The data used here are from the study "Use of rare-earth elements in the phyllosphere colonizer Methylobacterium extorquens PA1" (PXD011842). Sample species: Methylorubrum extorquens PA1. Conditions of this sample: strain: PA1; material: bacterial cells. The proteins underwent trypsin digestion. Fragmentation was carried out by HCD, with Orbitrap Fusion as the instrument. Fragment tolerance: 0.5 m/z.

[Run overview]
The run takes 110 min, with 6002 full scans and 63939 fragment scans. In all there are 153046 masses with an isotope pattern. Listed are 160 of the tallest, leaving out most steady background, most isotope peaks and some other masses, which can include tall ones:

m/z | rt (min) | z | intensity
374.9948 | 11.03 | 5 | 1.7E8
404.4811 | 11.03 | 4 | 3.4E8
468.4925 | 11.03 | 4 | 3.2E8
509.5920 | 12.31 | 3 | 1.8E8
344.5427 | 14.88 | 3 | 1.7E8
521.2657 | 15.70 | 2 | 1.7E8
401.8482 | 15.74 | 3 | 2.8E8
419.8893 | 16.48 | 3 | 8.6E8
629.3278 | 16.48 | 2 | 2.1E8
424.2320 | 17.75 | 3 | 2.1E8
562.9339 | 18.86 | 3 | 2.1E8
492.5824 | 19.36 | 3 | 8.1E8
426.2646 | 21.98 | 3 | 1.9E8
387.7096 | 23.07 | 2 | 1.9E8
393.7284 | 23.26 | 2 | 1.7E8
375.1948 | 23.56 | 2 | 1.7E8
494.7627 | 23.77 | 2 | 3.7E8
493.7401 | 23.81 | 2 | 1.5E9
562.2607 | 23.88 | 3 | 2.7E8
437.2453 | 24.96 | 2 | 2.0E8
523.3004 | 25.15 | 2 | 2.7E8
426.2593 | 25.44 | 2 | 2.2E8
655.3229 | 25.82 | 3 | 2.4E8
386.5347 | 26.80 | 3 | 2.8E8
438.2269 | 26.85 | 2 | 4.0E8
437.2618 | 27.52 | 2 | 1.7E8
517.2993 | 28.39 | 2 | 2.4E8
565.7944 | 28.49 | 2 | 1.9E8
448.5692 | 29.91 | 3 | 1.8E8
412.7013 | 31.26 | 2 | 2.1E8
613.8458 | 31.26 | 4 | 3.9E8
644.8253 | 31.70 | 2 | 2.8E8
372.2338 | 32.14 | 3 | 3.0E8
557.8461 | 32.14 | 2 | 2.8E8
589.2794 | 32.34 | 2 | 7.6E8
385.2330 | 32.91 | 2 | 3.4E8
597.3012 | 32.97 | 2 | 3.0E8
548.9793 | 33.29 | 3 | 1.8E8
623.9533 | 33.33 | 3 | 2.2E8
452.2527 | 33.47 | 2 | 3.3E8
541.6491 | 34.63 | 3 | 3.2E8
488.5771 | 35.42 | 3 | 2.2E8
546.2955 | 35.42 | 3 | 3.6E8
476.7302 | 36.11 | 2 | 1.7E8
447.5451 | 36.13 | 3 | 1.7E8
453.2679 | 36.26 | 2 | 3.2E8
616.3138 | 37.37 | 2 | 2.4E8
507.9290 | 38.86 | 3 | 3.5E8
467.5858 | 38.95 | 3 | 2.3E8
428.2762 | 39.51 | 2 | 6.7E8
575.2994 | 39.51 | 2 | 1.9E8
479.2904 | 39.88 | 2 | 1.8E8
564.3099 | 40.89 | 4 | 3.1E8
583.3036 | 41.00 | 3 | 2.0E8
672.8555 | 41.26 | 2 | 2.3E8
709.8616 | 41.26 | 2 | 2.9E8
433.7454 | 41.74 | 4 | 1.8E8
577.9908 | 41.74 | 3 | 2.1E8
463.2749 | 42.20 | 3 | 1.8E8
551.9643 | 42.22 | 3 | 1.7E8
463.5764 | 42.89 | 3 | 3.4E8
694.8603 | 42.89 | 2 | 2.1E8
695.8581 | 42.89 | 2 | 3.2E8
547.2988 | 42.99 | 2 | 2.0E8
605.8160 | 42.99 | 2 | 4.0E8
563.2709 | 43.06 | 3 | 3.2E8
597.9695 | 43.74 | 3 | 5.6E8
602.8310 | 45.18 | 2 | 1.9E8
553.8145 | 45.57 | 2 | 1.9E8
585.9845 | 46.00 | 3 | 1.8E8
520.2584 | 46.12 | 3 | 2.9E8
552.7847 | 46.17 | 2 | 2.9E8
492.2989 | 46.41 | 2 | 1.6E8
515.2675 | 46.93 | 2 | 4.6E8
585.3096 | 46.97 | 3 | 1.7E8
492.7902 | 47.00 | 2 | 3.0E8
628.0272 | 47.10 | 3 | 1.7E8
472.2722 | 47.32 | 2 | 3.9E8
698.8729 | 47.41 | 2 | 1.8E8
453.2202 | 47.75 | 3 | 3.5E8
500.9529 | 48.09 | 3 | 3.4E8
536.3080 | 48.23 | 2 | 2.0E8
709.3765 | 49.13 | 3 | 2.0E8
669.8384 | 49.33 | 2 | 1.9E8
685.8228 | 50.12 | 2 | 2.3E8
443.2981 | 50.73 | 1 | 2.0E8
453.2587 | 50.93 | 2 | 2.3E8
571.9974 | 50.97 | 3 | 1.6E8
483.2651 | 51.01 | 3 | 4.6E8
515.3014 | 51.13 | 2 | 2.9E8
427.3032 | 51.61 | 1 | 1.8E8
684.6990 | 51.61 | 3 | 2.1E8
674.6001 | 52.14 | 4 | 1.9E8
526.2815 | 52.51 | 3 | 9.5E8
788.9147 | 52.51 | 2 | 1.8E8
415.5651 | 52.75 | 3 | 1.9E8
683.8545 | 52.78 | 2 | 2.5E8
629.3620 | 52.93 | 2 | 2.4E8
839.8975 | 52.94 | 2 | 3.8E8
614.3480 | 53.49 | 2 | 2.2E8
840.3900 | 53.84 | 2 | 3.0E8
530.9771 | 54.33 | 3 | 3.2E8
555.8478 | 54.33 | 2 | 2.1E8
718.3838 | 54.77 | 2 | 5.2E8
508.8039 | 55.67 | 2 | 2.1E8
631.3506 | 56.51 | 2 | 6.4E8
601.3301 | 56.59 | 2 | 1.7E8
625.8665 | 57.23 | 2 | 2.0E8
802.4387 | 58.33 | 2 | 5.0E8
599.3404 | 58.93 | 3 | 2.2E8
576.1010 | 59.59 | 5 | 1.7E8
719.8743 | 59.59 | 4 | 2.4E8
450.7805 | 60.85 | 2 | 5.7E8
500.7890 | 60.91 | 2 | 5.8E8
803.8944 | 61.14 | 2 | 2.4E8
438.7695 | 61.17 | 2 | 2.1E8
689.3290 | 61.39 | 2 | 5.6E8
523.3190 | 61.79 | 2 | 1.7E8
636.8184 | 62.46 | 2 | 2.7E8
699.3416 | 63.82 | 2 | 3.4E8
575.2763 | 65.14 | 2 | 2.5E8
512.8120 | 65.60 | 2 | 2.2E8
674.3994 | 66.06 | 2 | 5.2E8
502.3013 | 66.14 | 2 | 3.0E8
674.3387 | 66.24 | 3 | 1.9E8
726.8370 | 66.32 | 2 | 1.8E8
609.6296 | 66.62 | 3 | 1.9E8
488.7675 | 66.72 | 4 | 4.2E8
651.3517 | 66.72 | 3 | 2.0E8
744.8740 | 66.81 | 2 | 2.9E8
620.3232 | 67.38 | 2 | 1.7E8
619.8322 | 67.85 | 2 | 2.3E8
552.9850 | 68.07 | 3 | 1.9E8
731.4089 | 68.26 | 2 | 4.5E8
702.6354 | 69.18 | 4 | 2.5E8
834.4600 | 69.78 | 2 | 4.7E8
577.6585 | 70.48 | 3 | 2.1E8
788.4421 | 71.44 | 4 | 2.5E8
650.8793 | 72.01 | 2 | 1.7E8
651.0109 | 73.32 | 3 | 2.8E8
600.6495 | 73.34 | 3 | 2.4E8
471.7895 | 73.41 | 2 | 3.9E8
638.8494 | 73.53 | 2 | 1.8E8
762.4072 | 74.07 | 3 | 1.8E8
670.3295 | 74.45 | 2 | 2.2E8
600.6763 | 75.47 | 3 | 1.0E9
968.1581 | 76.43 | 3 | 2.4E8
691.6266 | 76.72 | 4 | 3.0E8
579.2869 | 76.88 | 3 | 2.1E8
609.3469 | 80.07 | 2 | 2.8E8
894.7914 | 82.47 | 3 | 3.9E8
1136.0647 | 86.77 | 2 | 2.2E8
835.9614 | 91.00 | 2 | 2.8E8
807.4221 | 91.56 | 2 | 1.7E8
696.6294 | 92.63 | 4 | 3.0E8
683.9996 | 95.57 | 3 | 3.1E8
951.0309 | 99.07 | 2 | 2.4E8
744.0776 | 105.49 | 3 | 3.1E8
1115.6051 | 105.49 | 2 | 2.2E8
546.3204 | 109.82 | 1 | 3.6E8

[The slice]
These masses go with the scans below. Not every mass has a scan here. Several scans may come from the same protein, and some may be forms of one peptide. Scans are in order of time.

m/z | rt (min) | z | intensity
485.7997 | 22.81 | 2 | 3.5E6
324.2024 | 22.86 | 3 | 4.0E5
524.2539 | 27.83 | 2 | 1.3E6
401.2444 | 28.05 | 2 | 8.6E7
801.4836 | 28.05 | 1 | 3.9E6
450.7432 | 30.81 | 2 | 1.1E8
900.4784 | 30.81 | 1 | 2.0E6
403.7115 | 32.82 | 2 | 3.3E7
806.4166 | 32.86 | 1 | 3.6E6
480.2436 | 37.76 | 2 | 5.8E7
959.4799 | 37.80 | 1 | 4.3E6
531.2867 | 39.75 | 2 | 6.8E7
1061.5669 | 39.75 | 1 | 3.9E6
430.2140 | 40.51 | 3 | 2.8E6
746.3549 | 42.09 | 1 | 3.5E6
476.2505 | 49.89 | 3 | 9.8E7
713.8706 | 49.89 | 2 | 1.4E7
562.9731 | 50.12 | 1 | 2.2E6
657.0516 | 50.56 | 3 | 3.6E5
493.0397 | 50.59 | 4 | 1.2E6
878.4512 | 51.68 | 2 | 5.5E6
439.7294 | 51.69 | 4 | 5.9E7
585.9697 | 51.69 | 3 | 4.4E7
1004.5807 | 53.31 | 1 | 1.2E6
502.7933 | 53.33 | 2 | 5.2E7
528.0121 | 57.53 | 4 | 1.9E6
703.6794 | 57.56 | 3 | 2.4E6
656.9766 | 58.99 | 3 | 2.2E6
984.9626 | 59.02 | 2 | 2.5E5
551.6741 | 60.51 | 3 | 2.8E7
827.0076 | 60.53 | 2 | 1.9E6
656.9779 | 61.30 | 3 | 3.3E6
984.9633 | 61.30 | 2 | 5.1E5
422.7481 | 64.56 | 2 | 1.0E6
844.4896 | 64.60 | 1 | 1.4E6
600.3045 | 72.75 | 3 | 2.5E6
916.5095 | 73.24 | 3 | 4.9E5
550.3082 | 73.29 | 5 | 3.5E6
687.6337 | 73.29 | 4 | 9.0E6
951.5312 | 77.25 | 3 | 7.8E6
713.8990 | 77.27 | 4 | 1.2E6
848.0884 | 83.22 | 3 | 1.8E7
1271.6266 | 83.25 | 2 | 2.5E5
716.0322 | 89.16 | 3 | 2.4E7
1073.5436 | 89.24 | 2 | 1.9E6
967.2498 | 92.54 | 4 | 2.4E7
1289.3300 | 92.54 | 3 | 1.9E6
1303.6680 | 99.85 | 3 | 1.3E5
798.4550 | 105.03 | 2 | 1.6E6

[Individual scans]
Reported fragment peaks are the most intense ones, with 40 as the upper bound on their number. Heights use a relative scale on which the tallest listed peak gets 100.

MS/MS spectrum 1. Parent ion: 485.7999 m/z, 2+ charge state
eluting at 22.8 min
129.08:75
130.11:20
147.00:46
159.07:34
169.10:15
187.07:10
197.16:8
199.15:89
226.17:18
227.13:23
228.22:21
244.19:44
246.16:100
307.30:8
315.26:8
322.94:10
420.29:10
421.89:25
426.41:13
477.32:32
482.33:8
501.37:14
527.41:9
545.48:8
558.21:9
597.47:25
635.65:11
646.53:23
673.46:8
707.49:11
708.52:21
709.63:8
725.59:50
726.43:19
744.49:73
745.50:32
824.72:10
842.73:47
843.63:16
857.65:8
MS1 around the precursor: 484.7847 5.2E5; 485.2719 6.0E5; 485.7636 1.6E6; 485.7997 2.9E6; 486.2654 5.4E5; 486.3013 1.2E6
Candidate: KPVTLADVK 99%
From: Formate--tetrahydrofolate ligase (fhs, A9VZT0, Methylorubrum extorquens)
Assigned peaks: 246.16 y2, 129.08 y1-18, 725.59 b7, 842.73 y8, 147.00 y1, 745.50 y7, 421.89 y8^2+, 646.53 y6, 708.52 b7-17, 726.43 b7 iso1, 226.17 b2, 843.63 y8 iso1, 426.41 b4, 707.49 b7-18, 824.72 b8, 527.41 y5-18, 545.48 y5, 307.30 b3-18, 709.63 b7-17 iso1

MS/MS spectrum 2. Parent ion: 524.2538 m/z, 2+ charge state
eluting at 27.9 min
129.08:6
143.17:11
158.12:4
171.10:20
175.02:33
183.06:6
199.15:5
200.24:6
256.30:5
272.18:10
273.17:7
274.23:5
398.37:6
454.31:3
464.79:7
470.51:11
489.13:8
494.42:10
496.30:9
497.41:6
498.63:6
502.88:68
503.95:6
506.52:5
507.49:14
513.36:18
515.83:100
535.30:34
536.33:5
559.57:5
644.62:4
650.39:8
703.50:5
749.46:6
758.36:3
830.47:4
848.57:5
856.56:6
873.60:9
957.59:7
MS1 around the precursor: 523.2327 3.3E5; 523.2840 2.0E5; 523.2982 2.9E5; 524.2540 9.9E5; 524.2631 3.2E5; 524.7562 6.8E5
Candidate: (+43.01)-RVVDMNDR 85%
From: Formate--tetrahydrofolate ligase (fhs, A9VZT0, Methylorubrum extorquens)
Assigned peaks: 535.30 y4, 175.02 y1, 513.36 b4, 272.18 y2-18, 496.30 b4-17, 873.60 b7, 650.39 y5, 856.56 b7-17, 200.24 b1, 398.37 b3, 749.46 y6, 536.33 y4 iso1, 848.57 y7, 830.47 y7-18, 158.12 y1-17, 758.36 b6

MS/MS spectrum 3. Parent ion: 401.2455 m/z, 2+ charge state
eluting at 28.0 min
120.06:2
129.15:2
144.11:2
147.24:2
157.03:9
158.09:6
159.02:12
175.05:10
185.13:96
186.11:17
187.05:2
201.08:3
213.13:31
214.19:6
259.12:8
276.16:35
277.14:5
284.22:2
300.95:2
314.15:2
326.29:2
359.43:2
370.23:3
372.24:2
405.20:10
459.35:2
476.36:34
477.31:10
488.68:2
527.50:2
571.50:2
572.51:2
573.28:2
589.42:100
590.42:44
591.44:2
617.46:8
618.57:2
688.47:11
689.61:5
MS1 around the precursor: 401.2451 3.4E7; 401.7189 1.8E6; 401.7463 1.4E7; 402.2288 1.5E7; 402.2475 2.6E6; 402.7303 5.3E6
Candidate: IVIAETR 99%
From: Formate--tetrahydrofolate ligase (fhs, A9VZT0, Methylorubrum extorquens)
Assigned peaks: 589.42 y5, 185.13 a2, 590.42 y5 iso1, 276.16 y2, 476.36 y4, 213.13 b2, 688.47 y6, 405.20 y3, 175.05 y1, 477.31 y4 iso1, 157.03 y1-18, 259.12 y2-17, 689.61 y6 iso1, 459.35 y4-17

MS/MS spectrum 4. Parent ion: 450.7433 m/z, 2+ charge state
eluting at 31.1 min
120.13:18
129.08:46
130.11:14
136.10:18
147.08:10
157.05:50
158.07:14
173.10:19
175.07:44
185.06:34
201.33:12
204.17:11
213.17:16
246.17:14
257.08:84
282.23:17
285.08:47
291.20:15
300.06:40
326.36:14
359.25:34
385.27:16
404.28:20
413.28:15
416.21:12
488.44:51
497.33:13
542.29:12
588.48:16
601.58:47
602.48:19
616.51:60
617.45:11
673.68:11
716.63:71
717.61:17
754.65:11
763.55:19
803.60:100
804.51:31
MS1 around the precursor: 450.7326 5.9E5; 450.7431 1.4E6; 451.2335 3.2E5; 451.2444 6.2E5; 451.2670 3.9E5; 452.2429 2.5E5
Candidate: PSDIEIAR 99%
From: Formate--tetrahydrofolate ligase (fhs, A9VZT0, Methylorubrum extorquens)
Assigned peaks: 803.60 y7, 716.63 y6, 488.44 y4, 157.05 a2 or y1-18, 601.58 y5, 175.07 y1, 300.06 b3, 359.25 y3, 185.06 b2, 804.51 y7 iso1, 602.48 y5 iso1, 282.23 b3-18, 717.61 y6 iso1, 413.28 b4, 246.17 y2, 542.29 b5

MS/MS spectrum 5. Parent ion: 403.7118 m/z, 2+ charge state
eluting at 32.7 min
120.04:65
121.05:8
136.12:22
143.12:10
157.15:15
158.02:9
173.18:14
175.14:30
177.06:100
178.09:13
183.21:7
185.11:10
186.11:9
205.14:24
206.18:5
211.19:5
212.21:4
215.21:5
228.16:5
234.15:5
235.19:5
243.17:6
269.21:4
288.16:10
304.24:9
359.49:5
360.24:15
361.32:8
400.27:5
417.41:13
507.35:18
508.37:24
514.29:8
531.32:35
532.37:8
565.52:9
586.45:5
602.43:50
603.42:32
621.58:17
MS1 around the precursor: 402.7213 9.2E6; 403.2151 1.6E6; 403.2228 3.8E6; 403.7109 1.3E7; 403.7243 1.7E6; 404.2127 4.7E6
Candidate: GFANLER 90%
From: Formate--tetrahydrofolate ligase (fhs, A9VZT0, Methylorubrum extorquens)
Assigned peaks: 177.06 a2, 120.04 F immonium, 602.43 y5, 531.32 y4, 175.14 y1, 205.14 b2, 157.15 y1-18, 417.41 y3, 304.24 y2, 532.37 y4 iso1, 514.29 y4-17, 400.27 y3-17

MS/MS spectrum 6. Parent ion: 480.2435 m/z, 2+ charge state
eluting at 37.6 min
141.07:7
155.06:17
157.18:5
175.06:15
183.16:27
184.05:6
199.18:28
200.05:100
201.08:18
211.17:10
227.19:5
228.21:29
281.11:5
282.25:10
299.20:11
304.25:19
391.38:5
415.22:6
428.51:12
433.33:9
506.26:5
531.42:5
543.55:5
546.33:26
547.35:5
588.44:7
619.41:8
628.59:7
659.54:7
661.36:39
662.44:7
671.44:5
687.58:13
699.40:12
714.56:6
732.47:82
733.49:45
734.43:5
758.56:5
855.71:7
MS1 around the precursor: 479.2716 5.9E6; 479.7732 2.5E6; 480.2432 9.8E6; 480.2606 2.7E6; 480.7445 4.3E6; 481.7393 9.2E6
Candidate: NLADLEER 99%
From: Formate--tetrahydrofolate ligase (fhs, A9VZT0, Methylorubrum extorquens)
Assigned peaks: 200.05 a2, 732.47 y6, 733.49 y6 iso1, 661.36 y5, 228.21 b2, 546.33 y4, 304.25 y2, 175.06 y1, 299.20 b3, 211.17 b2-17, 282.25 b3-17, 433.33 y3, 662.44 y5 iso1, 415.22 y3-18, 547.35 y4 iso1, 157.18 y1-18, 281.11 b3-18

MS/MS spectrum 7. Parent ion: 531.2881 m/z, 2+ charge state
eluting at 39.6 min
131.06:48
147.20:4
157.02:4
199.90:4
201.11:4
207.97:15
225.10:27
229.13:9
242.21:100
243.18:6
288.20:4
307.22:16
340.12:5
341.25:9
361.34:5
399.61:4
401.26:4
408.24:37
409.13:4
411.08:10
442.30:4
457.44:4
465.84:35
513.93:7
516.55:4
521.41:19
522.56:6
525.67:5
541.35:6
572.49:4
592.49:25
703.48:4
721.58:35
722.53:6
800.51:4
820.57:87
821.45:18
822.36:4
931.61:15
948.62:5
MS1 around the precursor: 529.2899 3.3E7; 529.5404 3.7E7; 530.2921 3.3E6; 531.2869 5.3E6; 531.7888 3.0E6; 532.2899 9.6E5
Candidate: LQVEAITC(+57.02)K 99%
From: Formate--tetrahydrofolate ligase (fhs, A9VZT0, Methylorubrum extorquens)
Assigned peaks: 242.21 b2, 820.57 y7, 408.24 y3, 465.84 y8-18^2+, 721.58 y6, 225.10 b2-17, 592.49 y5, 521.41 y4, 821.45 y7 iso1, 307.22 y2, 931.61 y8-17, 411.08 y7^2+, 341.25 b3, 541.35 b5, 722.53 y6 iso1, 948.62 y8, 361.34 y6^2+, 442.30 a4, 703.48 y6-18, 147.20 y1, 409.13 y3 iso1

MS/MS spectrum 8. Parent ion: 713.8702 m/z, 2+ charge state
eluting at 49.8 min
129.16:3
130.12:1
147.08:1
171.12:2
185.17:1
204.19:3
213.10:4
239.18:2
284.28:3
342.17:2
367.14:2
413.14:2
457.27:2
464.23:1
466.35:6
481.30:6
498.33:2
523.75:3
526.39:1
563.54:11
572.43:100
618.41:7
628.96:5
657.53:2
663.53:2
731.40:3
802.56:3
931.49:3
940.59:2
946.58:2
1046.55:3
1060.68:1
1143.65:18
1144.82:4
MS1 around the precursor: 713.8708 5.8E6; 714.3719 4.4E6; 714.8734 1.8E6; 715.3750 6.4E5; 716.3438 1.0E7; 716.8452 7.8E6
Candidate: LGIPDEALHNYGK 99%
From: Formate--tetrahydrofolate ligase (fhs, A9VZT0, Methylorubrum extorquens)
Assigned peaks: 572.43 y10^2+, 1143.65 y10, 563.54 y10-18^2+, 618.41 y5, 466.35 y8^2+, 481.30 y4, 628.96 y11^2+, 1144.82 y10 iso1, 284.28 b3, 731.40 y6, 802.56 y7, 204.19 y2, 1046.55 y9, 523.75 y9^2+, 129.16 y1-18, 931.49 y8, 171.12 b2, 367.14 y3, 946.58 b9, 147.08 y1, 1060.68 b10, 464.23 y4-17

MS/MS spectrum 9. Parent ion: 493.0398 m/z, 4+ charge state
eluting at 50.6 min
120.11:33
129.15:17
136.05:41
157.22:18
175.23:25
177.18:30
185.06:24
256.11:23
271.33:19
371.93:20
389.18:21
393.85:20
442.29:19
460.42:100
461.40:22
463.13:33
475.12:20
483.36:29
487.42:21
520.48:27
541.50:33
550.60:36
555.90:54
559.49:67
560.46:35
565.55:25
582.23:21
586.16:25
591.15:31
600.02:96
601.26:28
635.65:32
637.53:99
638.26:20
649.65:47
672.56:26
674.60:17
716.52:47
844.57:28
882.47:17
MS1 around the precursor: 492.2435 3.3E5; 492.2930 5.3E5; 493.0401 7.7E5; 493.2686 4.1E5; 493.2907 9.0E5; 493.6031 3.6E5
Candidate: C(+57.02)RQTGLKPSAVVIVATIR 99%
From: Formate--tetrahydrofolate ligase (fhs, A9VZT0, Methylorubrum extorquens)
Assigned peaks: 460.42 y4, 600.02 b11^2+, 559.49 y5, 649.65 b12^2+, 716.52 b6, 550.60 b10^2+, 541.50 b10-18^2+ or y5-18, 591.15 b11-18^2+, 844.57 b7, 672.56 y6, 175.23 y1, 461.40 y4 iso1, 442.29 y4-18, 271.33 y2-17, 157.22 y1-18

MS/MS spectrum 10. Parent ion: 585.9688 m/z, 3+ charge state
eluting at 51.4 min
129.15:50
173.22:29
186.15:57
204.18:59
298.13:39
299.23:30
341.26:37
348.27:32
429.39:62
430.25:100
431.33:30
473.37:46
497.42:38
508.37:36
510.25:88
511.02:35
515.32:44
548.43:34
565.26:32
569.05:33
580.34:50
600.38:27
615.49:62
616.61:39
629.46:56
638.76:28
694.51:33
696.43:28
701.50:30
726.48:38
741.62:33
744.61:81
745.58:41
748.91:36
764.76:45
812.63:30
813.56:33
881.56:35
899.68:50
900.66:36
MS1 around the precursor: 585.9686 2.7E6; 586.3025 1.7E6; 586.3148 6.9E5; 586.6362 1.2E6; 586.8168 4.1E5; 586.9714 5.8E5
Candidate: IDHDFIASLEGKPEGK 99%
From: Formate--tetrahydrofolate ligase (fhs, A9VZT0, Methylorubrum extorquens)
Assigned peaks: 430.25 y4, 510.25 y14^3+, 744.61 y7, 615.49 y6, 429.39 y8^2+, 204.18 y2, 186.15 y2-18, 899.68 b8, 129.15 y1-18, 580.34 parent-18^3+, 764.76 y14^2+, 745.58 y7 iso1, 508.37 y10^2+, 900.66 b8 iso1, 741.62 b6, 565.26 y11^2+, 431.33 y4 iso1, 812.63 b7, 638.76 y12^2+

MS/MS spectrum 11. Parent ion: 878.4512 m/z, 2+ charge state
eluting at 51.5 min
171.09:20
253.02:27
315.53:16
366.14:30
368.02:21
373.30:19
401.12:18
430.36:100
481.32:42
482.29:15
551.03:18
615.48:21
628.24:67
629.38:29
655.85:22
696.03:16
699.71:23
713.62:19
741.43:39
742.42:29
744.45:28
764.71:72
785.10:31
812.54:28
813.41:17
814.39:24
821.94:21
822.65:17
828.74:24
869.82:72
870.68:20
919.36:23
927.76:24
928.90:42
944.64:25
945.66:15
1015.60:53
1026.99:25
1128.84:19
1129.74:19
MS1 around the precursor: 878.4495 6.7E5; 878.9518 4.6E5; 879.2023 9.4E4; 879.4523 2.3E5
Same neutral mass as scan 10, at another charge and at about the same time. Shared peaks include scan 10's b6, b7, y4, y6, y7 and y14^2+.
Candidate: IDHDFIASLEGKPEGK 99%
From: Formate--tetrahydrofolate ligase (fhs, A9VZT0, Methylorubrum extorquens)
Assigned peaks: 430.36 y4, 764.71 y14^2+, 869.82 parent-18^2+, 628.24 b5, 1015.60 y10, 481.32 b4, 741.43 b6, 366.14 b3, 629.38 b5 iso1, 812.54 b7, 744.45 y7, 944.64 y9, 821.94 y15^2+, 615.48 y6, 1128.84 y11, 813.41 b7 iso1, 696.03 y13^2+, 945.66 y9 iso1, 482.29 b4 iso1

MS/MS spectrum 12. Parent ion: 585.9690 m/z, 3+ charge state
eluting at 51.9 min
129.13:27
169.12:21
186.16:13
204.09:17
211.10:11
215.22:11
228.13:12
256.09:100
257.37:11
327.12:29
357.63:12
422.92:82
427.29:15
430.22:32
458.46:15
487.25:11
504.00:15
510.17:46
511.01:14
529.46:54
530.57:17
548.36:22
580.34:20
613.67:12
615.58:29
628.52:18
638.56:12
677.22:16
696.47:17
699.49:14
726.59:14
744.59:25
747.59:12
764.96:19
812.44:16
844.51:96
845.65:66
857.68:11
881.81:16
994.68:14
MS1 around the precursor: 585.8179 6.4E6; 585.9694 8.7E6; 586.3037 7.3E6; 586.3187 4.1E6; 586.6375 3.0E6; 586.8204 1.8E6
The same precursor as scan 10 and at about the same time. Shared peaks include scan 10's b7, y2, y4, y6, y7, y12^2+ and y14^3+.
Candidate: IDHDFIASLEGKPEGK 99%
From: Formate--tetrahydrofolate ligase (fhs, A9VZT0, Methylorubrum extorquens)
Assigned peaks: 510.17 y14^3+, 430.22 y4, 615.58 y6, 129.13 y1-18, 744.59 y7, 580.34 parent-18^3+, 628.52 b5, 204.09 y2, 812.44 b7, 994.68 b9-18, 186.16 y2-18, 638.56 y12^2+, 857.68 y8

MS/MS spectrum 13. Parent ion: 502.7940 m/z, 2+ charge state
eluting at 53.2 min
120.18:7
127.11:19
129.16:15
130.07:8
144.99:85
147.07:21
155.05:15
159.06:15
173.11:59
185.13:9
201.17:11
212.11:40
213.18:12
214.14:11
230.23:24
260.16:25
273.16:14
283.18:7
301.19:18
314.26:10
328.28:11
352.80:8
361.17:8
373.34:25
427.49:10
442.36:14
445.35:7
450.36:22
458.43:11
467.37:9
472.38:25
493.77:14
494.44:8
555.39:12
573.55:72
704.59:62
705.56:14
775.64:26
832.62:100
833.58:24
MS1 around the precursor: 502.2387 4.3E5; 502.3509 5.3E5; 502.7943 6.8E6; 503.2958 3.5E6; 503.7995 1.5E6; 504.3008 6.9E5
Candidate: ATGAMTVLLK 99%
From: Formate--tetrahydrofolate ligase (fhs, A9VZT0, Methylorubrum extorquens)
Assigned peaks: 832.62 y8, 144.99 a2, 573.55 y5, 704.59 y6, 173.11 b2, 212.11 b3-18, 775.64 y7, 260.16 y2, 472.38 y4, 373.34 y3, 230.23 b3, 833.58 y8 iso1, 147.07 y1, 301.19 b4, 129.16 y1-18, 155.05 b2-18, 493.77 parent-18^2+, 273.16 a4, 705.56 y6 iso1, 555.39 y5-18, 467.37 y9^2+, 352.80 y6^2+, 283.18 b4-18

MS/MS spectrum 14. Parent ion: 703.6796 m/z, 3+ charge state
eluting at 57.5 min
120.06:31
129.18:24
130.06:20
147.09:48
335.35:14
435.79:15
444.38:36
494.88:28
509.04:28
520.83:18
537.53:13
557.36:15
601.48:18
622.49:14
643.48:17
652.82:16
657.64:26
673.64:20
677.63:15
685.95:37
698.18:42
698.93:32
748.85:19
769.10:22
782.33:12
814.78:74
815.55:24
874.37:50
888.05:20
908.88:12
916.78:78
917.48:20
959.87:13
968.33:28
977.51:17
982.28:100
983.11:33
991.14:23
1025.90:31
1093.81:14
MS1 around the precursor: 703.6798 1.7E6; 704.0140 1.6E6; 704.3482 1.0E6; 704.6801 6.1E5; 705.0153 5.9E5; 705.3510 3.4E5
Candidate: RAVMC(+57.02)LREPSLGPC(+57.02)FGMK 99%
From: Formate--tetrahydrofolate ligase (fhs, A9VZT0, Methylorubrum extorquens)
Assigned peaks: 982.28 b17^2+, 916.78 b16^2+, 814.78 b14^2+, 147.09 y1, 685.95 b12^2+, 444.38 b7^2+, 120.06 F immonium, 509.04 b8^2+, 657.64 b11^2+, 129.18 a1 or y1-18, 888.05 b15^2+, 557.36 b9^2+, 335.35 y3

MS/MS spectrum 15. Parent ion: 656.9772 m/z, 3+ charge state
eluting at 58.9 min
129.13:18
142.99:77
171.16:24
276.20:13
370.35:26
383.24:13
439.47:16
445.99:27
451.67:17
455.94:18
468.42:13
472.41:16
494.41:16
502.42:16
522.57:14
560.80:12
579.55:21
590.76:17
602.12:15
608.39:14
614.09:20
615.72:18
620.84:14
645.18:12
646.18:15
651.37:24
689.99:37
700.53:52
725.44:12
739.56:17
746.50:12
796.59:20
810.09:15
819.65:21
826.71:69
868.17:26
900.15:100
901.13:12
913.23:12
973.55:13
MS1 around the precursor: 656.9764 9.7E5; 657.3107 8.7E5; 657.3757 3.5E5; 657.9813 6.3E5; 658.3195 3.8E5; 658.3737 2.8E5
Candidate: AVM(+15.99)C(+57.02)LREPSLGPC(+57.02)FGMK 90%
From: Formate--tetrahydrofolate ligase (fhs, A9VZT0, Methylorubrum extorquens)
Assigned peaks: 900.15 y15^2+, 826.71 y14^2+, 689.99 y12^2+, 370.35 y6^2+, 171.16 b2, 651.37 parent-18^3+, 796.59 y7, 739.56 y6, 973.55 b8, 746.50 y13^2+

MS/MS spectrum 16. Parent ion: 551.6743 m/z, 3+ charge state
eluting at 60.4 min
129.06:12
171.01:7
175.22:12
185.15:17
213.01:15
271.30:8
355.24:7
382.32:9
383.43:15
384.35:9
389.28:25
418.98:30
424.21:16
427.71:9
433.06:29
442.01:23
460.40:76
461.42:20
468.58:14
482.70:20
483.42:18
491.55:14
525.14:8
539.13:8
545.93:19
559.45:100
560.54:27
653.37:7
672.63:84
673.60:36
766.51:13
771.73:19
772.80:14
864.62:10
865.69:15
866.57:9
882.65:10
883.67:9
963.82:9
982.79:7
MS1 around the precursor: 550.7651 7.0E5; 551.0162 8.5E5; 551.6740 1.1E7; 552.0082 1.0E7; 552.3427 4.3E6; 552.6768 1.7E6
Compared with scan 9, this peptide measures about 316.13 Da lighter. The peaks in common include that scan's y1, y4, y5 and y6. Shifted by that mass, divided by the ion's charge: that scan's b11^2+ to 442.01 (b9^2+ here), b12^2+ to 491.55 (b10^2+ here).
Candidate: QTGLKPSAVVIVATIR 90%
From: Formate--tetrahydrofolate ligase (fhs, A9VZT0, Methylorubrum extorquens)
Assigned peaks: 559.45 y5, 672.63 y6, 460.40 y4, 673.60 y6 iso1, 418.98 y12^3+, 433.06 b9-18^2+, 560.54 y5 iso1, 389.28 y3, 442.01 b9^2+, 461.42 y4 iso1, 545.93 parent-18^3+, 771.73 y7, 383.43 b8-18^2+, 491.55 b10^2+, 766.51 b8-17, 175.22 y1, 882.65 b9, 864.62 b9-18, 382.32 b4-18, 271.30 y2-17, 539.13 b11-18^2+

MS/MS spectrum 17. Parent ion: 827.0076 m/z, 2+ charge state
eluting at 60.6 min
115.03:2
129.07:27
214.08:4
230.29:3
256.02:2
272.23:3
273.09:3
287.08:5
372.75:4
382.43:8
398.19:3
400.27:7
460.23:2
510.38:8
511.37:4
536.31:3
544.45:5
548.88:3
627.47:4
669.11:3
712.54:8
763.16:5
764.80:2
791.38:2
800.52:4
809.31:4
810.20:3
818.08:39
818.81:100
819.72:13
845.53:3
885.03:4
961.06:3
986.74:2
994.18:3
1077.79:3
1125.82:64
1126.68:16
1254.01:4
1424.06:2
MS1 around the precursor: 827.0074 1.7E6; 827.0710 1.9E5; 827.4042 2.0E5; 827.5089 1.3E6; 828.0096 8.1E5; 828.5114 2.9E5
Candidate: QTGLKPSAVVIVATIR 90%
From: Formate--tetrahydrofolate ligase (fhs, A9VZT0, Methylorubrum extorquens)
Assigned peaks: 1125.82 y11, 818.08 parent-18^2+, 1126.68 y11 iso1, 510.38 b5-18, 712.54 b7, 382.43 b4-18, 400.27 b4, 287.08 b3, 763.16 y15^2+, 627.47 y12^2+, 1254.01 y12, 230.29 b2, 1077.79 b11-17, 1424.06 y14, 460.23 y4

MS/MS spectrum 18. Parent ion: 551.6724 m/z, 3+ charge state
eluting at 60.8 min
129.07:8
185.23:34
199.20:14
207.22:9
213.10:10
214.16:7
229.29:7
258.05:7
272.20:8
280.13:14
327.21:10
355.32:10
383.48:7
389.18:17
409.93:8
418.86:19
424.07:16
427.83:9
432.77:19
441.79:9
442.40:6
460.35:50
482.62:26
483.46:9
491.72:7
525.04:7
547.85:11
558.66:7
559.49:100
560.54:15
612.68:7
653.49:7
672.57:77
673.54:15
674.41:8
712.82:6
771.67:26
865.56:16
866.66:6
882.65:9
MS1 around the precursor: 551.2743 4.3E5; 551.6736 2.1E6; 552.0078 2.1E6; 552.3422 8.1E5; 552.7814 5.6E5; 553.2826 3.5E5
The same precursor as scan 16 and at about the same time. The peaks in common include scan 16's b9, b9^2+, y4, y5, y6, y7 and y12^3+.
Candidate: QTGLKPSAVVIVATIR 90%
From: Formate--tetrahydrofolate ligase (fhs, A9VZT0, Methylorubrum extorquens)
Assigned peaks: 559.49 y5, 672.57 y6, 460.35 y4, 771.67 y7, 482.62 b10-18^2+, 432.77 b9-18^2+, 418.86 y12^3+, 865.56 b9-17, 673.54 y6 iso1, 560.54 y5 iso1, 547.85 b11^2+, 882.65 b9, 441.79 b9^2+, 712.82 y14^2+, 866.66 b9-17 iso1

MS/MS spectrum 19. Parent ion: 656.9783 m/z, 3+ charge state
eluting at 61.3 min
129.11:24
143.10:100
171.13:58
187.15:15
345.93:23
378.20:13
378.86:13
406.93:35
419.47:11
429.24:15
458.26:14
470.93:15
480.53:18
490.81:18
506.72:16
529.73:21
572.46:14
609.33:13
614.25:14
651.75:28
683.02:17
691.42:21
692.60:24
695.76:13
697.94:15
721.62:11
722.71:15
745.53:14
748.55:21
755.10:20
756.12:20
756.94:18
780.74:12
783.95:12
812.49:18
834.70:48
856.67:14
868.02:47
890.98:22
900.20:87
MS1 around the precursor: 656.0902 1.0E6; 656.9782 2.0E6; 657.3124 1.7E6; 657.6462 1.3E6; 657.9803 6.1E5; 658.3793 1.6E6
Candidate: AVMC(+57.02)LREPSLGPC(+57.02)FGM(+15.99)K 90%
From: Formate--tetrahydrofolate ligase (fhs, A9VZT0, Methylorubrum extorquens)
Assigned peaks: 143.10 a2, 900.20 y15^2+, 171.13 b2, 834.70 y14^2+, 406.93 y7^2+, 129.11 y1-18, 812.49 y7, 506.72 y9^2+, 697.94 y12^2+, 745.53 y13-18^2+, 378.20 y6^2+

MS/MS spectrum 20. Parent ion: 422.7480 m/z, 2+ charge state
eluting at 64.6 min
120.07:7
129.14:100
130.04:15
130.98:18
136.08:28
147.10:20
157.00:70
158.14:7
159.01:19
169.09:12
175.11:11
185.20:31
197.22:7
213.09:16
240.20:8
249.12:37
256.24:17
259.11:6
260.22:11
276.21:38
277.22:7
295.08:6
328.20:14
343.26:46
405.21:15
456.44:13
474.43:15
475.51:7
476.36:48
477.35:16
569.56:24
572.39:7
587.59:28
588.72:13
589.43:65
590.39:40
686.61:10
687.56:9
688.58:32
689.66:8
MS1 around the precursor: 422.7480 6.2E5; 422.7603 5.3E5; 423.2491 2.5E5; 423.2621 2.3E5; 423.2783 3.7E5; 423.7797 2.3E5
Compared with scan 3, this peptide measures about 43.00 Da heavier. Shared peaks include that scan's y1, y2, y3, y4, y5 and y6. Shifted by that mass: that scan's b2 to 256.24.
Candidate: (+43.01)-IVIAETR 85%
From: Formate--tetrahydrofolate ligase (fhs, A9VZT0, Methylorubrum extorquens)
Assigned peaks: 129.14 a1, 157.00 b1, 589.43 y5, 476.36 y4, 276.21 y2, 688.58 y6, 569.56 b5, 256.24 b2, 477.35 y4 iso1, 405.21 y3, 175.11 y1, 689.66 y6 iso1, 572.39 y5-17, 259.11 y2-17

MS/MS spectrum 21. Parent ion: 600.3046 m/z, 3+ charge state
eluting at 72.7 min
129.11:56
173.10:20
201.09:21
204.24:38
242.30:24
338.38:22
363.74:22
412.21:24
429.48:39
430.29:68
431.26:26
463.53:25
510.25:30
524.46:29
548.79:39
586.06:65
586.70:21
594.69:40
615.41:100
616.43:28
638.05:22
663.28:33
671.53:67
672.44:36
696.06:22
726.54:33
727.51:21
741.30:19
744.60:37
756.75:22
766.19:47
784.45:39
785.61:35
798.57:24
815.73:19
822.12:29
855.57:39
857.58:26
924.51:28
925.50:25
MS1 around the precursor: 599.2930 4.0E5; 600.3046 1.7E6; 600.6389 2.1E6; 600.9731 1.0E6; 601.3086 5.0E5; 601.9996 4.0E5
Against scan 11, the neutral mass is about 43.00 Da heavier. Shared peaks include scan 11's y4, y6, y7, y13^2+ and y15^2+. Shifted by that mass: that scan's b6 to 784.45, b7 to 855.57.
Candidate: (+43.01)-IDHDFIASLEGKPEGK 60%
From: Formate--tetrahydrofolate ligase (fhs, A9VZT0, Methylorubrum extorquens), if the peptide is right
Assigned peaks: 615.41 y6, 430.29 y4, 129.11 a1 or y1-18, 594.69 parent-18^3+, 855.57 b7, 429.48 y8^2+, 784.45 b6, 204.24 y2, 744.60 y7, 510.25 y14^3+, 822.12 y15^2+, 924.51 b8-18, 616.43 y6 iso1, 857.58 y8, 431.26 y4 iso1, 798.57 b14^2+, 696.06 y13^2+

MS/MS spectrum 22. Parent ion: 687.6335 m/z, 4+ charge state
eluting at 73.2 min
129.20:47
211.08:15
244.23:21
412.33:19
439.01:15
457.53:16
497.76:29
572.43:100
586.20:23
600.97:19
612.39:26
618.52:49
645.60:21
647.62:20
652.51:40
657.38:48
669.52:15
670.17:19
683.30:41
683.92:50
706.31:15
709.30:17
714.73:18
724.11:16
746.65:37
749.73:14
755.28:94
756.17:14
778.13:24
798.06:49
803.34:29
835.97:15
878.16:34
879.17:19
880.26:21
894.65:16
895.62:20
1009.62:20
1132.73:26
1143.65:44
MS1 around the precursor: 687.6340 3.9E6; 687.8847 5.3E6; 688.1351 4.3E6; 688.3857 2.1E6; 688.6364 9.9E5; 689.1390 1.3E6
Compared with scan 8, the neutral mass is about 1320.78 Da heavier. The peaks in common include that scan's y5, y10 and y10^2+.
Candidate: AATLKPIAQVAEKLGIPDEALHNYGK 90%
From: Formate--tetrahydrofolate ligase (fhs, A9VZT0, Methylorubrum extorquens)
Assigned peaks: 572.43 y10^2+, 755.28 y21^3+, 618.52 y5, 798.06 y22^3+, 657.38 y12^2+, 129.20 y1-18, 1143.65 y10, 683.30 parent-18^4+, 652.51 b13-18^2+, 746.65 b15^2+, 878.16 y16^2+, 497.76 b10^2+, 803.34 b16^2+, 778.13 y14^2+, 244.23 b3, 709.30 b14-18^2+, 894.65 b9

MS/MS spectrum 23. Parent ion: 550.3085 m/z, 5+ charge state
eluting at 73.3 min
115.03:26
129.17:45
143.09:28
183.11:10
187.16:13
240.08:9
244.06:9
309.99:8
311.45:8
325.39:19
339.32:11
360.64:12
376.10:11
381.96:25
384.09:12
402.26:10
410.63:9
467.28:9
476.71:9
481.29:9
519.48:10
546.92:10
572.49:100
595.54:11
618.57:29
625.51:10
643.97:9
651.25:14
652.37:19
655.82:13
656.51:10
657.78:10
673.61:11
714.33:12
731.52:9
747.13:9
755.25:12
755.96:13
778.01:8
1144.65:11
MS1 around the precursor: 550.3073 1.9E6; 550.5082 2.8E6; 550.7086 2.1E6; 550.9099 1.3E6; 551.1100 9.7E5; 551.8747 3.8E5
The same neutral mass as scan 22, at another charge and at about the same time. The peaks in common include that scan's b3, y10^2+, y14^2+ and y21^3+.
Candidate: AATLKPIAQVAEKLGIPDEALHNYGK 90%
From: Formate--tetrahydrofolate ligase (fhs, A9VZT0, Methylorubrum extorquens)
Assigned peaks: 572.49 y10^2+, 129.17 y1-18, 143.09 b2, 115.03 a2, 652.37 b13-18^2+, 187.16 y2-17, 755.25 y21^3+, 384.09 b8^2+, 714.33 y6-17 or y13^2+, 339.32 b4-18 or b7-18^2+, 546.92 parent-18^5+, 731.52 y6, 467.28 b5-18, 244.06 b3, 481.29 y4, 778.01 y14^2+, 309.99 y5^2+

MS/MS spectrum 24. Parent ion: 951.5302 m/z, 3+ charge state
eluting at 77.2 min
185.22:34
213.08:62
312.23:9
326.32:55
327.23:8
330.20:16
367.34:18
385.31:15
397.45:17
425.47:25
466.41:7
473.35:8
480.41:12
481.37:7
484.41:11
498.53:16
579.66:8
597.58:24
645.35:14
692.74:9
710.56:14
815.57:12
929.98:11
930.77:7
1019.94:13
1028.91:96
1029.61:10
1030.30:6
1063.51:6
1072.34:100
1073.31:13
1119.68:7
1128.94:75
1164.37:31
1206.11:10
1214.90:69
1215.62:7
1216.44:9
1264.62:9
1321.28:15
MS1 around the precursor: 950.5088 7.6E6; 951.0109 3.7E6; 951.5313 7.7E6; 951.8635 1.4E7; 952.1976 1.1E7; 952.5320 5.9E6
Candidate: LVLVTAISPTPAGEGKTTTTVGLGDALNR 90%
From: Formate--tetrahydrofolate ligase (fhs, A9VZT0, Methylorubrum extorquens)
Assigned peaks: 1072.34 y22^2+, 1028.91 y21^2+, 1128.94 y23^2+, 1214.90 y25^2+, 213.08 b2, 326.32 b3, 185.22 a2, 1164.37 y24^2+, 425.47 b4, 597.58 b6, 397.45 a4, 498.53 a5 or b10^2+, 385.31 y3-17, 710.56 b7, 645.35 y6, 815.57 y8, 929.98 y19^2+, 1264.62 y26^2+, 473.35 y4, 1119.68 y23-18^2+

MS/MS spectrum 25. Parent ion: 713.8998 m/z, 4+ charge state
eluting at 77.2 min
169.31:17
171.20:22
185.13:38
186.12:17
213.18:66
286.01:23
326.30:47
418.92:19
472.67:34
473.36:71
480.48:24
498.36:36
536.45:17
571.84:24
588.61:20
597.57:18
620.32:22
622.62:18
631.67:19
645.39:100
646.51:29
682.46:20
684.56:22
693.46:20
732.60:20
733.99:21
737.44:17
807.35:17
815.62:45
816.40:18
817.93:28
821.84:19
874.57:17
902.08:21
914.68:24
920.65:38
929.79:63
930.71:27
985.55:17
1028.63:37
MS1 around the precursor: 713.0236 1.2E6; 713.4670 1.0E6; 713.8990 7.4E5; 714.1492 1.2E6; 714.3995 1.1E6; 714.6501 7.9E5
Same neutral mass as scan 24, in a different charge state and at about the same time. The peaks in common include scan 24's b2, b3, b6, y4, y6, y8, y19^2+ and y21^2+.
Candidate: LVLVTAISPTPAGEGKTTTTVGLGDALNR 90%
From: Formate--tetrahydrofolate ligase (fhs, A9VZT0, Methylorubrum extorquens)
Assigned peaks: 645.39 y6, 473.36 y4, 213.18 b2, 929.79 y19^2+, 326.30 b3, 815.62 y8, 185.13 a2, 920.65 y19-18^2+, 1028.63 y21^2+, 498.36 b10^2+ or a5, 646.51 y6 iso1, 914.68 y9, 620.32 y19^3+, 597.57 b6

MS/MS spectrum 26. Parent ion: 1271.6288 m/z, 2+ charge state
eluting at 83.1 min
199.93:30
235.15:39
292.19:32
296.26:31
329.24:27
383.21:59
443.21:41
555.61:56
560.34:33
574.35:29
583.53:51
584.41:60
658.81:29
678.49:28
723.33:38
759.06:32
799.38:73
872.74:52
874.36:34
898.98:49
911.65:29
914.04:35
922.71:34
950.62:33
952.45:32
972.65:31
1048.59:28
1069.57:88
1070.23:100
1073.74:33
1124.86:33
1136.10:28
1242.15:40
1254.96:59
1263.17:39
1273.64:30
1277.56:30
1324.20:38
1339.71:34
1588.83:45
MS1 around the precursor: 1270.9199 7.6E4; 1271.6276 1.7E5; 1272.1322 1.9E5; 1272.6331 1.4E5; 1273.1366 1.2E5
Candidate: SFGLPVVVGVNHFFQDTDAEHAR 90%
From: Formate--tetrahydrofolate ligase (fhs, A9VZT0, Methylorubrum extorquens)
Assigned peaks: 1069.57 b11 or y19^2+, 799.38 y7 or b8, 383.21 y3, 872.74 y15^2+ or b16^2+, 583.53 y5, 235.15 b2, 292.19 b3

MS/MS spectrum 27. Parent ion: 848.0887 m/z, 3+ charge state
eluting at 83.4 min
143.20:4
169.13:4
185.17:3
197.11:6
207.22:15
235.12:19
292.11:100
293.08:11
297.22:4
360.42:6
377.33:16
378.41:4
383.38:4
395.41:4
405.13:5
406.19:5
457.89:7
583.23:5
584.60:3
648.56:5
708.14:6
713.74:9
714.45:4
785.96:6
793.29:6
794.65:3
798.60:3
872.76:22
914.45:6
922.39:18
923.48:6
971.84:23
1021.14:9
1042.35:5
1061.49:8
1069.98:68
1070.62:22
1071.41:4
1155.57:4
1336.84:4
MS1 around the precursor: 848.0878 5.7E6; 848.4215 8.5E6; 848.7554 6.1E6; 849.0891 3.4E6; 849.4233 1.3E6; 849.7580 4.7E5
The same neutral mass as scan 26, in a different charge state and at about the same time. The peaks in common include scan 26's b2, b3 and y3.
Candidate: SFGLPVVVGVNHFFQDTDAEHAR 99%
From: Formate--tetrahydrofolate ligase (fhs, A9VZT0, Methylorubrum extorquens)
Assigned peaks: 292.11 b3, 1069.98 y19^2+, 971.84 y17^2+ or b18-18^2+, 872.76 b16^2+ or y15^2+, 235.12 b2, 922.39 y16^2+, 377.33 a4, 207.22 a2, 1021.14 y18^2+, 713.74 y19^3+, 457.89 y8^2+, 914.45 y8, 405.13 b4, 1042.35 y9, 383.38 y3, 794.65 y13^2+

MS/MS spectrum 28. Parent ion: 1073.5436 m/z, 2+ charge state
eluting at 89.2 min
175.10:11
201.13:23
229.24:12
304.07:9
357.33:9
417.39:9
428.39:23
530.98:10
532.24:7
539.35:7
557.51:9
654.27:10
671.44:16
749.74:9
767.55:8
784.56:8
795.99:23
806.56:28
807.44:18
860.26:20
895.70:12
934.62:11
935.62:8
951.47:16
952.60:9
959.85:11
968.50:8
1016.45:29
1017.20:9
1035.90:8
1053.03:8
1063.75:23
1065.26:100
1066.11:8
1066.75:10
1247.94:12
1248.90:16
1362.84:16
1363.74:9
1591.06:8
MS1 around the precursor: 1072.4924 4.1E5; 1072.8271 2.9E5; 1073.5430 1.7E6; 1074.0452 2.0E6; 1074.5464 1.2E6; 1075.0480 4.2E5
Candidate: DLQAENLDALEKGFANLER 99%
From: Formate--tetrahydrofolate ligase (fhs, A9VZT0, Methylorubrum extorquens)
Assigned peaks: 1016.45 y18^2+, 806.56 y7, 201.13 a2, 428.39 b4, 1063.75 y9, 860.26 y15^2+, 807.44 y7 iso1, 671.44 b6, 1362.84 y12, 1247.94 y11, 229.24 b2, 895.70 y16^2+, 959.85 y17^2+, 934.62 y8, 175.10 y1, 654.27 b6-17, 357.33 b3, 1363.74 y12 iso1, 557.51 b5, 417.39 y3, 784.56 b7, 935.62 y8 iso1, 767.55 b7-17, 532.24 y9^2+, 539.35 b5-18

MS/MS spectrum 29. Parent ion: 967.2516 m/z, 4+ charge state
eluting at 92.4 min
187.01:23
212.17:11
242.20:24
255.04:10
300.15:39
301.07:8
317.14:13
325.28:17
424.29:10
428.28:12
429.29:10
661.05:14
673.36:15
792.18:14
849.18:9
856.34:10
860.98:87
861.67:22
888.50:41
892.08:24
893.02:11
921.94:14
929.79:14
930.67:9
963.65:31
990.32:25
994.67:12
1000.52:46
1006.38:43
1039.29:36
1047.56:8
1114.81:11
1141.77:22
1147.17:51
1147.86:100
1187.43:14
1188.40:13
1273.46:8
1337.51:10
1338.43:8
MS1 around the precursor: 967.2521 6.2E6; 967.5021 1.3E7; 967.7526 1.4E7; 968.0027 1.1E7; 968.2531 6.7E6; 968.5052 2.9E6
Candidate: DALQPNLVQTLEGNPALIHGGPFANIAHGC(+57.02)NSVIATR 90%
From: Formate--tetrahydrofolate ligase (fhs, A9VZT0, Methylorubrum extorquens)
Assigned peaks: 1147.17 y33^3+, 300.15 b3, 1039.29 y30^3+, 990.32 y19^2+, 892.08 y26^3+, 187.01 b2, 929.79 y27^3+, 792.18 y23^3+, 1187.43 y23^2+, 921.94 y18^2+, 428.28 b4, 1114.81 y32^3+ or y10, 1337.51 y26^2+, 849.18 y25^3+

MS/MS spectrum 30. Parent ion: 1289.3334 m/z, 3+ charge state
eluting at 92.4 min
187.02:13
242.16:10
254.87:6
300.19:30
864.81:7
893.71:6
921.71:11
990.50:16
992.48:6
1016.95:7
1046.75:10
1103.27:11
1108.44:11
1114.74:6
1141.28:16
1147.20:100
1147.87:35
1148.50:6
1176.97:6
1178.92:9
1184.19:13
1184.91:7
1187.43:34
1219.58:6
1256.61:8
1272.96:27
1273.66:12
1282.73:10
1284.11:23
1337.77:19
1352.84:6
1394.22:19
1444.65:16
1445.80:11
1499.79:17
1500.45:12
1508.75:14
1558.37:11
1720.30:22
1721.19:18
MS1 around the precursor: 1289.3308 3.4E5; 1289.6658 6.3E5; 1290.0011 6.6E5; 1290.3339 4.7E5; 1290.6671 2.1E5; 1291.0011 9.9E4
Same neutral mass as scan 29, at another charge and at about the same time. Shared peaks include that scan's b2, b3, y18^2+, y23^2+ and y33^3+.
Candidate: DALQPNLVQTLEGNPALIHGGPFANIAHGC(+57.02)NSVIATR 90%
From: Formate--tetrahydrofolate ligase (fhs, A9VZT0, Methylorubrum extorquens)
Assigned peaks: 1147.20 y33^3+, 1187.43 y23^2+, 300.19 b3, 1272.96 y25^2+, 1720.30 y33^2+, 1444.65 y28^2+, 1508.75 y29^2+, 187.02 b2, 1103.27 y21^2+, 921.71 y18^2+, 1046.75 y20^2+, 864.81 y16^2+

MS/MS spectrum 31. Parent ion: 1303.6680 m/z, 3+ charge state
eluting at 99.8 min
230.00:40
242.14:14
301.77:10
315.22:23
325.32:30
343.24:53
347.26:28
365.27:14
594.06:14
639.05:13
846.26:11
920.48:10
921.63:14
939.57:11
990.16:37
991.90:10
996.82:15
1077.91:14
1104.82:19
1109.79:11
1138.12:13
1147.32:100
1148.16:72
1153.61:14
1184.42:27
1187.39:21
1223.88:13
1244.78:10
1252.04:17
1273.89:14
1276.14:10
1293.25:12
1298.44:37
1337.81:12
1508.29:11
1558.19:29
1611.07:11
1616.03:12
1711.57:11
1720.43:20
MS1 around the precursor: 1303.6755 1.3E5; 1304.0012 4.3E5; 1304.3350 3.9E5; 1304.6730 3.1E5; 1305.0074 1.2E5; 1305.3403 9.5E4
Candidate: (+43.01)-DALQPNLVQTLEGNPALIHGGPFANIAHGC(+57.02)NSVIATR 35%
From: Formate--tetrahydrofolate ligase (fhs, A9VZT0, Methylorubrum extorquens), if the peptide is right
Assigned peaks: 1147.32 y33^3+, 343.24 b3, 230.00 b2, 990.16 y19^2+, 1298.44 y12, 1558.19 y30^2+, 347.26 y3, 315.22 a3, 1187.39 y23^2+, 921.63 y18^2+, 1508.29 y29^2+, 920.48 y8

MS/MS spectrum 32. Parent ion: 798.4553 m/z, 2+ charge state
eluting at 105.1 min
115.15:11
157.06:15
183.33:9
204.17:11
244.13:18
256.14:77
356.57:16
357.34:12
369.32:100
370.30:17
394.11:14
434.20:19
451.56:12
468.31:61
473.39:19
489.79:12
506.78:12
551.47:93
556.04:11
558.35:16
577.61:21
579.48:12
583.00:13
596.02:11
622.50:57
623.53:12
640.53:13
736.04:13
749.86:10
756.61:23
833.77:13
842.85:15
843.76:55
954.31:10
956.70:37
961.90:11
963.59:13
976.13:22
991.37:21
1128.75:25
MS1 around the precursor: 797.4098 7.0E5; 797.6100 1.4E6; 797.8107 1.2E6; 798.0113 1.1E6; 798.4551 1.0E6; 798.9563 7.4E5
Candidate: (+43.01)-LVLVTAISPTPAGEGK 90%
From: Formate--tetrahydrofolate ligase (fhs, A9VZT0, Methylorubrum extorquens)
Assigned peaks: 369.32 b3, 551.47 b5-18, 256.14 b2, 468.31 b4, 622.50 b6-18, 843.76 y9, 956.70 y10, 1128.75 y12, 756.61 y8, 370.30 b3 iso1, 558.35 y6, 157.06 b1, 640.53 b6, 623.53 b6-18 iso1, 204.17 y2, 556.04 y12-18^2+

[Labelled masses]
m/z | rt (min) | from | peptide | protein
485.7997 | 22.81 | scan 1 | KPVTLADVK | fhs
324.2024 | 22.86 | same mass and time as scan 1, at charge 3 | KPVTLADVK | fhs
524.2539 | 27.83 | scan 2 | (+43.01)-RVVDMNDR | fhs
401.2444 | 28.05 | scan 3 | IVIAETR | fhs
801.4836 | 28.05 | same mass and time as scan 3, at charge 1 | IVIAETR | fhs
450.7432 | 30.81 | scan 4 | PSDIEIAR | fhs
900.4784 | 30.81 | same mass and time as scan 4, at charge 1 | PSDIEIAR | fhs
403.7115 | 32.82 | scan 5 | GFANLER | fhs
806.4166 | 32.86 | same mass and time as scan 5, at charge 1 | GFANLER | fhs
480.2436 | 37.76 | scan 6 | NLADLEER | fhs
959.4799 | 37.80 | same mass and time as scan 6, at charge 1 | NLADLEER | fhs
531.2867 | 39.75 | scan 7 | LQVEAITC(+57.02)K | fhs
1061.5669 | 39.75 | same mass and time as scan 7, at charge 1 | LQVEAITC(+57.02)K | fhs
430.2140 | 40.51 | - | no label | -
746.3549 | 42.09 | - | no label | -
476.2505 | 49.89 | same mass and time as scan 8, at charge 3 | LGIPDEALHNYGK | fhs
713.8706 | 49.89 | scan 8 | LGIPDEALHNYGK | fhs
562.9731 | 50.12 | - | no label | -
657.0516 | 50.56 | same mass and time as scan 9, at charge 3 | C(+57.02)RQTGLKPSAVVIVATIR | fhs
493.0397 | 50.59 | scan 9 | C(+57.02)RQTGLKPSAVVIVATIR | fhs
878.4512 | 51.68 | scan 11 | IDHDFIASLEGKPEGK | fhs
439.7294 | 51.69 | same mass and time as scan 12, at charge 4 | IDHDFIASLEGKPEGK | fhs
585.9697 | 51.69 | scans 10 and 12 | IDHDFIASLEGKPEGK | fhs
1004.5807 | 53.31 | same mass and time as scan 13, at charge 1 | ATGAMTVLLK | fhs
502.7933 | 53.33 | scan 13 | ATGAMTVLLK | fhs
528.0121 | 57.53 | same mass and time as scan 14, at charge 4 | RAVMC(+57.02)LREPSLGPC(+57.02)FGMK | fhs
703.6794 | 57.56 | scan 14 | RAVMC(+57.02)LREPSLGPC(+57.02)FGMK | fhs
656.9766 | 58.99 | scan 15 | AVM(+15.99)C(+57.02)LREPSLGPC(+57.02)FGMK | fhs
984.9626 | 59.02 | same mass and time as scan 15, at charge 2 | AVM(+15.99)C(+57.02)LREPSLGPC(+57.02)FGMK | fhs
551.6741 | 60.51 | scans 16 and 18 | QTGLKPSAVVIVATIR | fhs
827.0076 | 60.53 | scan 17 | QTGLKPSAVVIVATIR | fhs
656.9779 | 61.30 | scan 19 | AVMC(+57.02)LREPSLGPC(+57.02)FGM(+15.99)K | fhs
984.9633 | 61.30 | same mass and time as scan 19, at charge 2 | AVMC(+57.02)LREPSLGPC(+57.02)FGM(+15.99)K | fhs
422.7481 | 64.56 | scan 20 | (+43.01)-IVIAETR | fhs
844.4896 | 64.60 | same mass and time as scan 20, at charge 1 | (+43.01)-IVIAETR | fhs
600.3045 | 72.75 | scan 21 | (+43.01)-IDHDFIASLEGKPEGK (uncertain) | fhs, if the peptide is right
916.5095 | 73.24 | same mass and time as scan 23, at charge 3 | AATLKPIAQVAEKLGIPDEALHNYGK | fhs
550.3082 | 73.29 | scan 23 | AATLKPIAQVAEKLGIPDEALHNYGK | fhs
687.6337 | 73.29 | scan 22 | AATLKPIAQVAEKLGIPDEALHNYGK | fhs
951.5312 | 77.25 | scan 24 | LVLVTAISPTPAGEGKTTTTVGLGDALNR | fhs
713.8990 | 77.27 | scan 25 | LVLVTAISPTPAGEGKTTTTVGLGDALNR | fhs
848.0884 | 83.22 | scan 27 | SFGLPVVVGVNHFFQDTDAEHAR | fhs
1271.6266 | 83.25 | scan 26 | SFGLPVVVGVNHFFQDTDAEHAR | fhs
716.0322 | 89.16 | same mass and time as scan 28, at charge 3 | DLQAENLDALEKGFANLER | fhs
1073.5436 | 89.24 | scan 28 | DLQAENLDALEKGFANLER | fhs
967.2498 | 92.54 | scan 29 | DALQPNLVQTLEGNPALIHGGPFANIAHGC(+57.02)NSVIATR | fhs
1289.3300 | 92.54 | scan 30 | DALQPNLVQTLEGNPALIHGGPFANIAHGC(+57.02)NSVIATR | fhs
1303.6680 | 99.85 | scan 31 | (+43.01)-DALQPNLVQTLEGNPALIHGGPFANIAHGC(+57.02)NSVIATR (only a guess) | fhs, if the peptide is right
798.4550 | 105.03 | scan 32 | (+43.01)-LVLVTAISPTPAGEGK | fhs

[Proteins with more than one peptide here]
- Scans 1, 2, 3, 4, 5, 6, 7, 8, 9, 10, 11, 12, 13, 14, 15, 16, 17, 18, 19, 20, 22, 23, 24, 25, 26, 27, 28, 29, 30 and 32: 20 peptides of Formate--tetrahydrofolate ligase (fhs, A9VZT0, Methylorubrum extorquens). These scans cover residues 2-35, 40-84, 88-105, 165-172, 211-218, 222-228, 231-286, 315-332, 344-362, 369-391 and 400-408 of its 557 residues. Scans 21 and 31 may belong here too.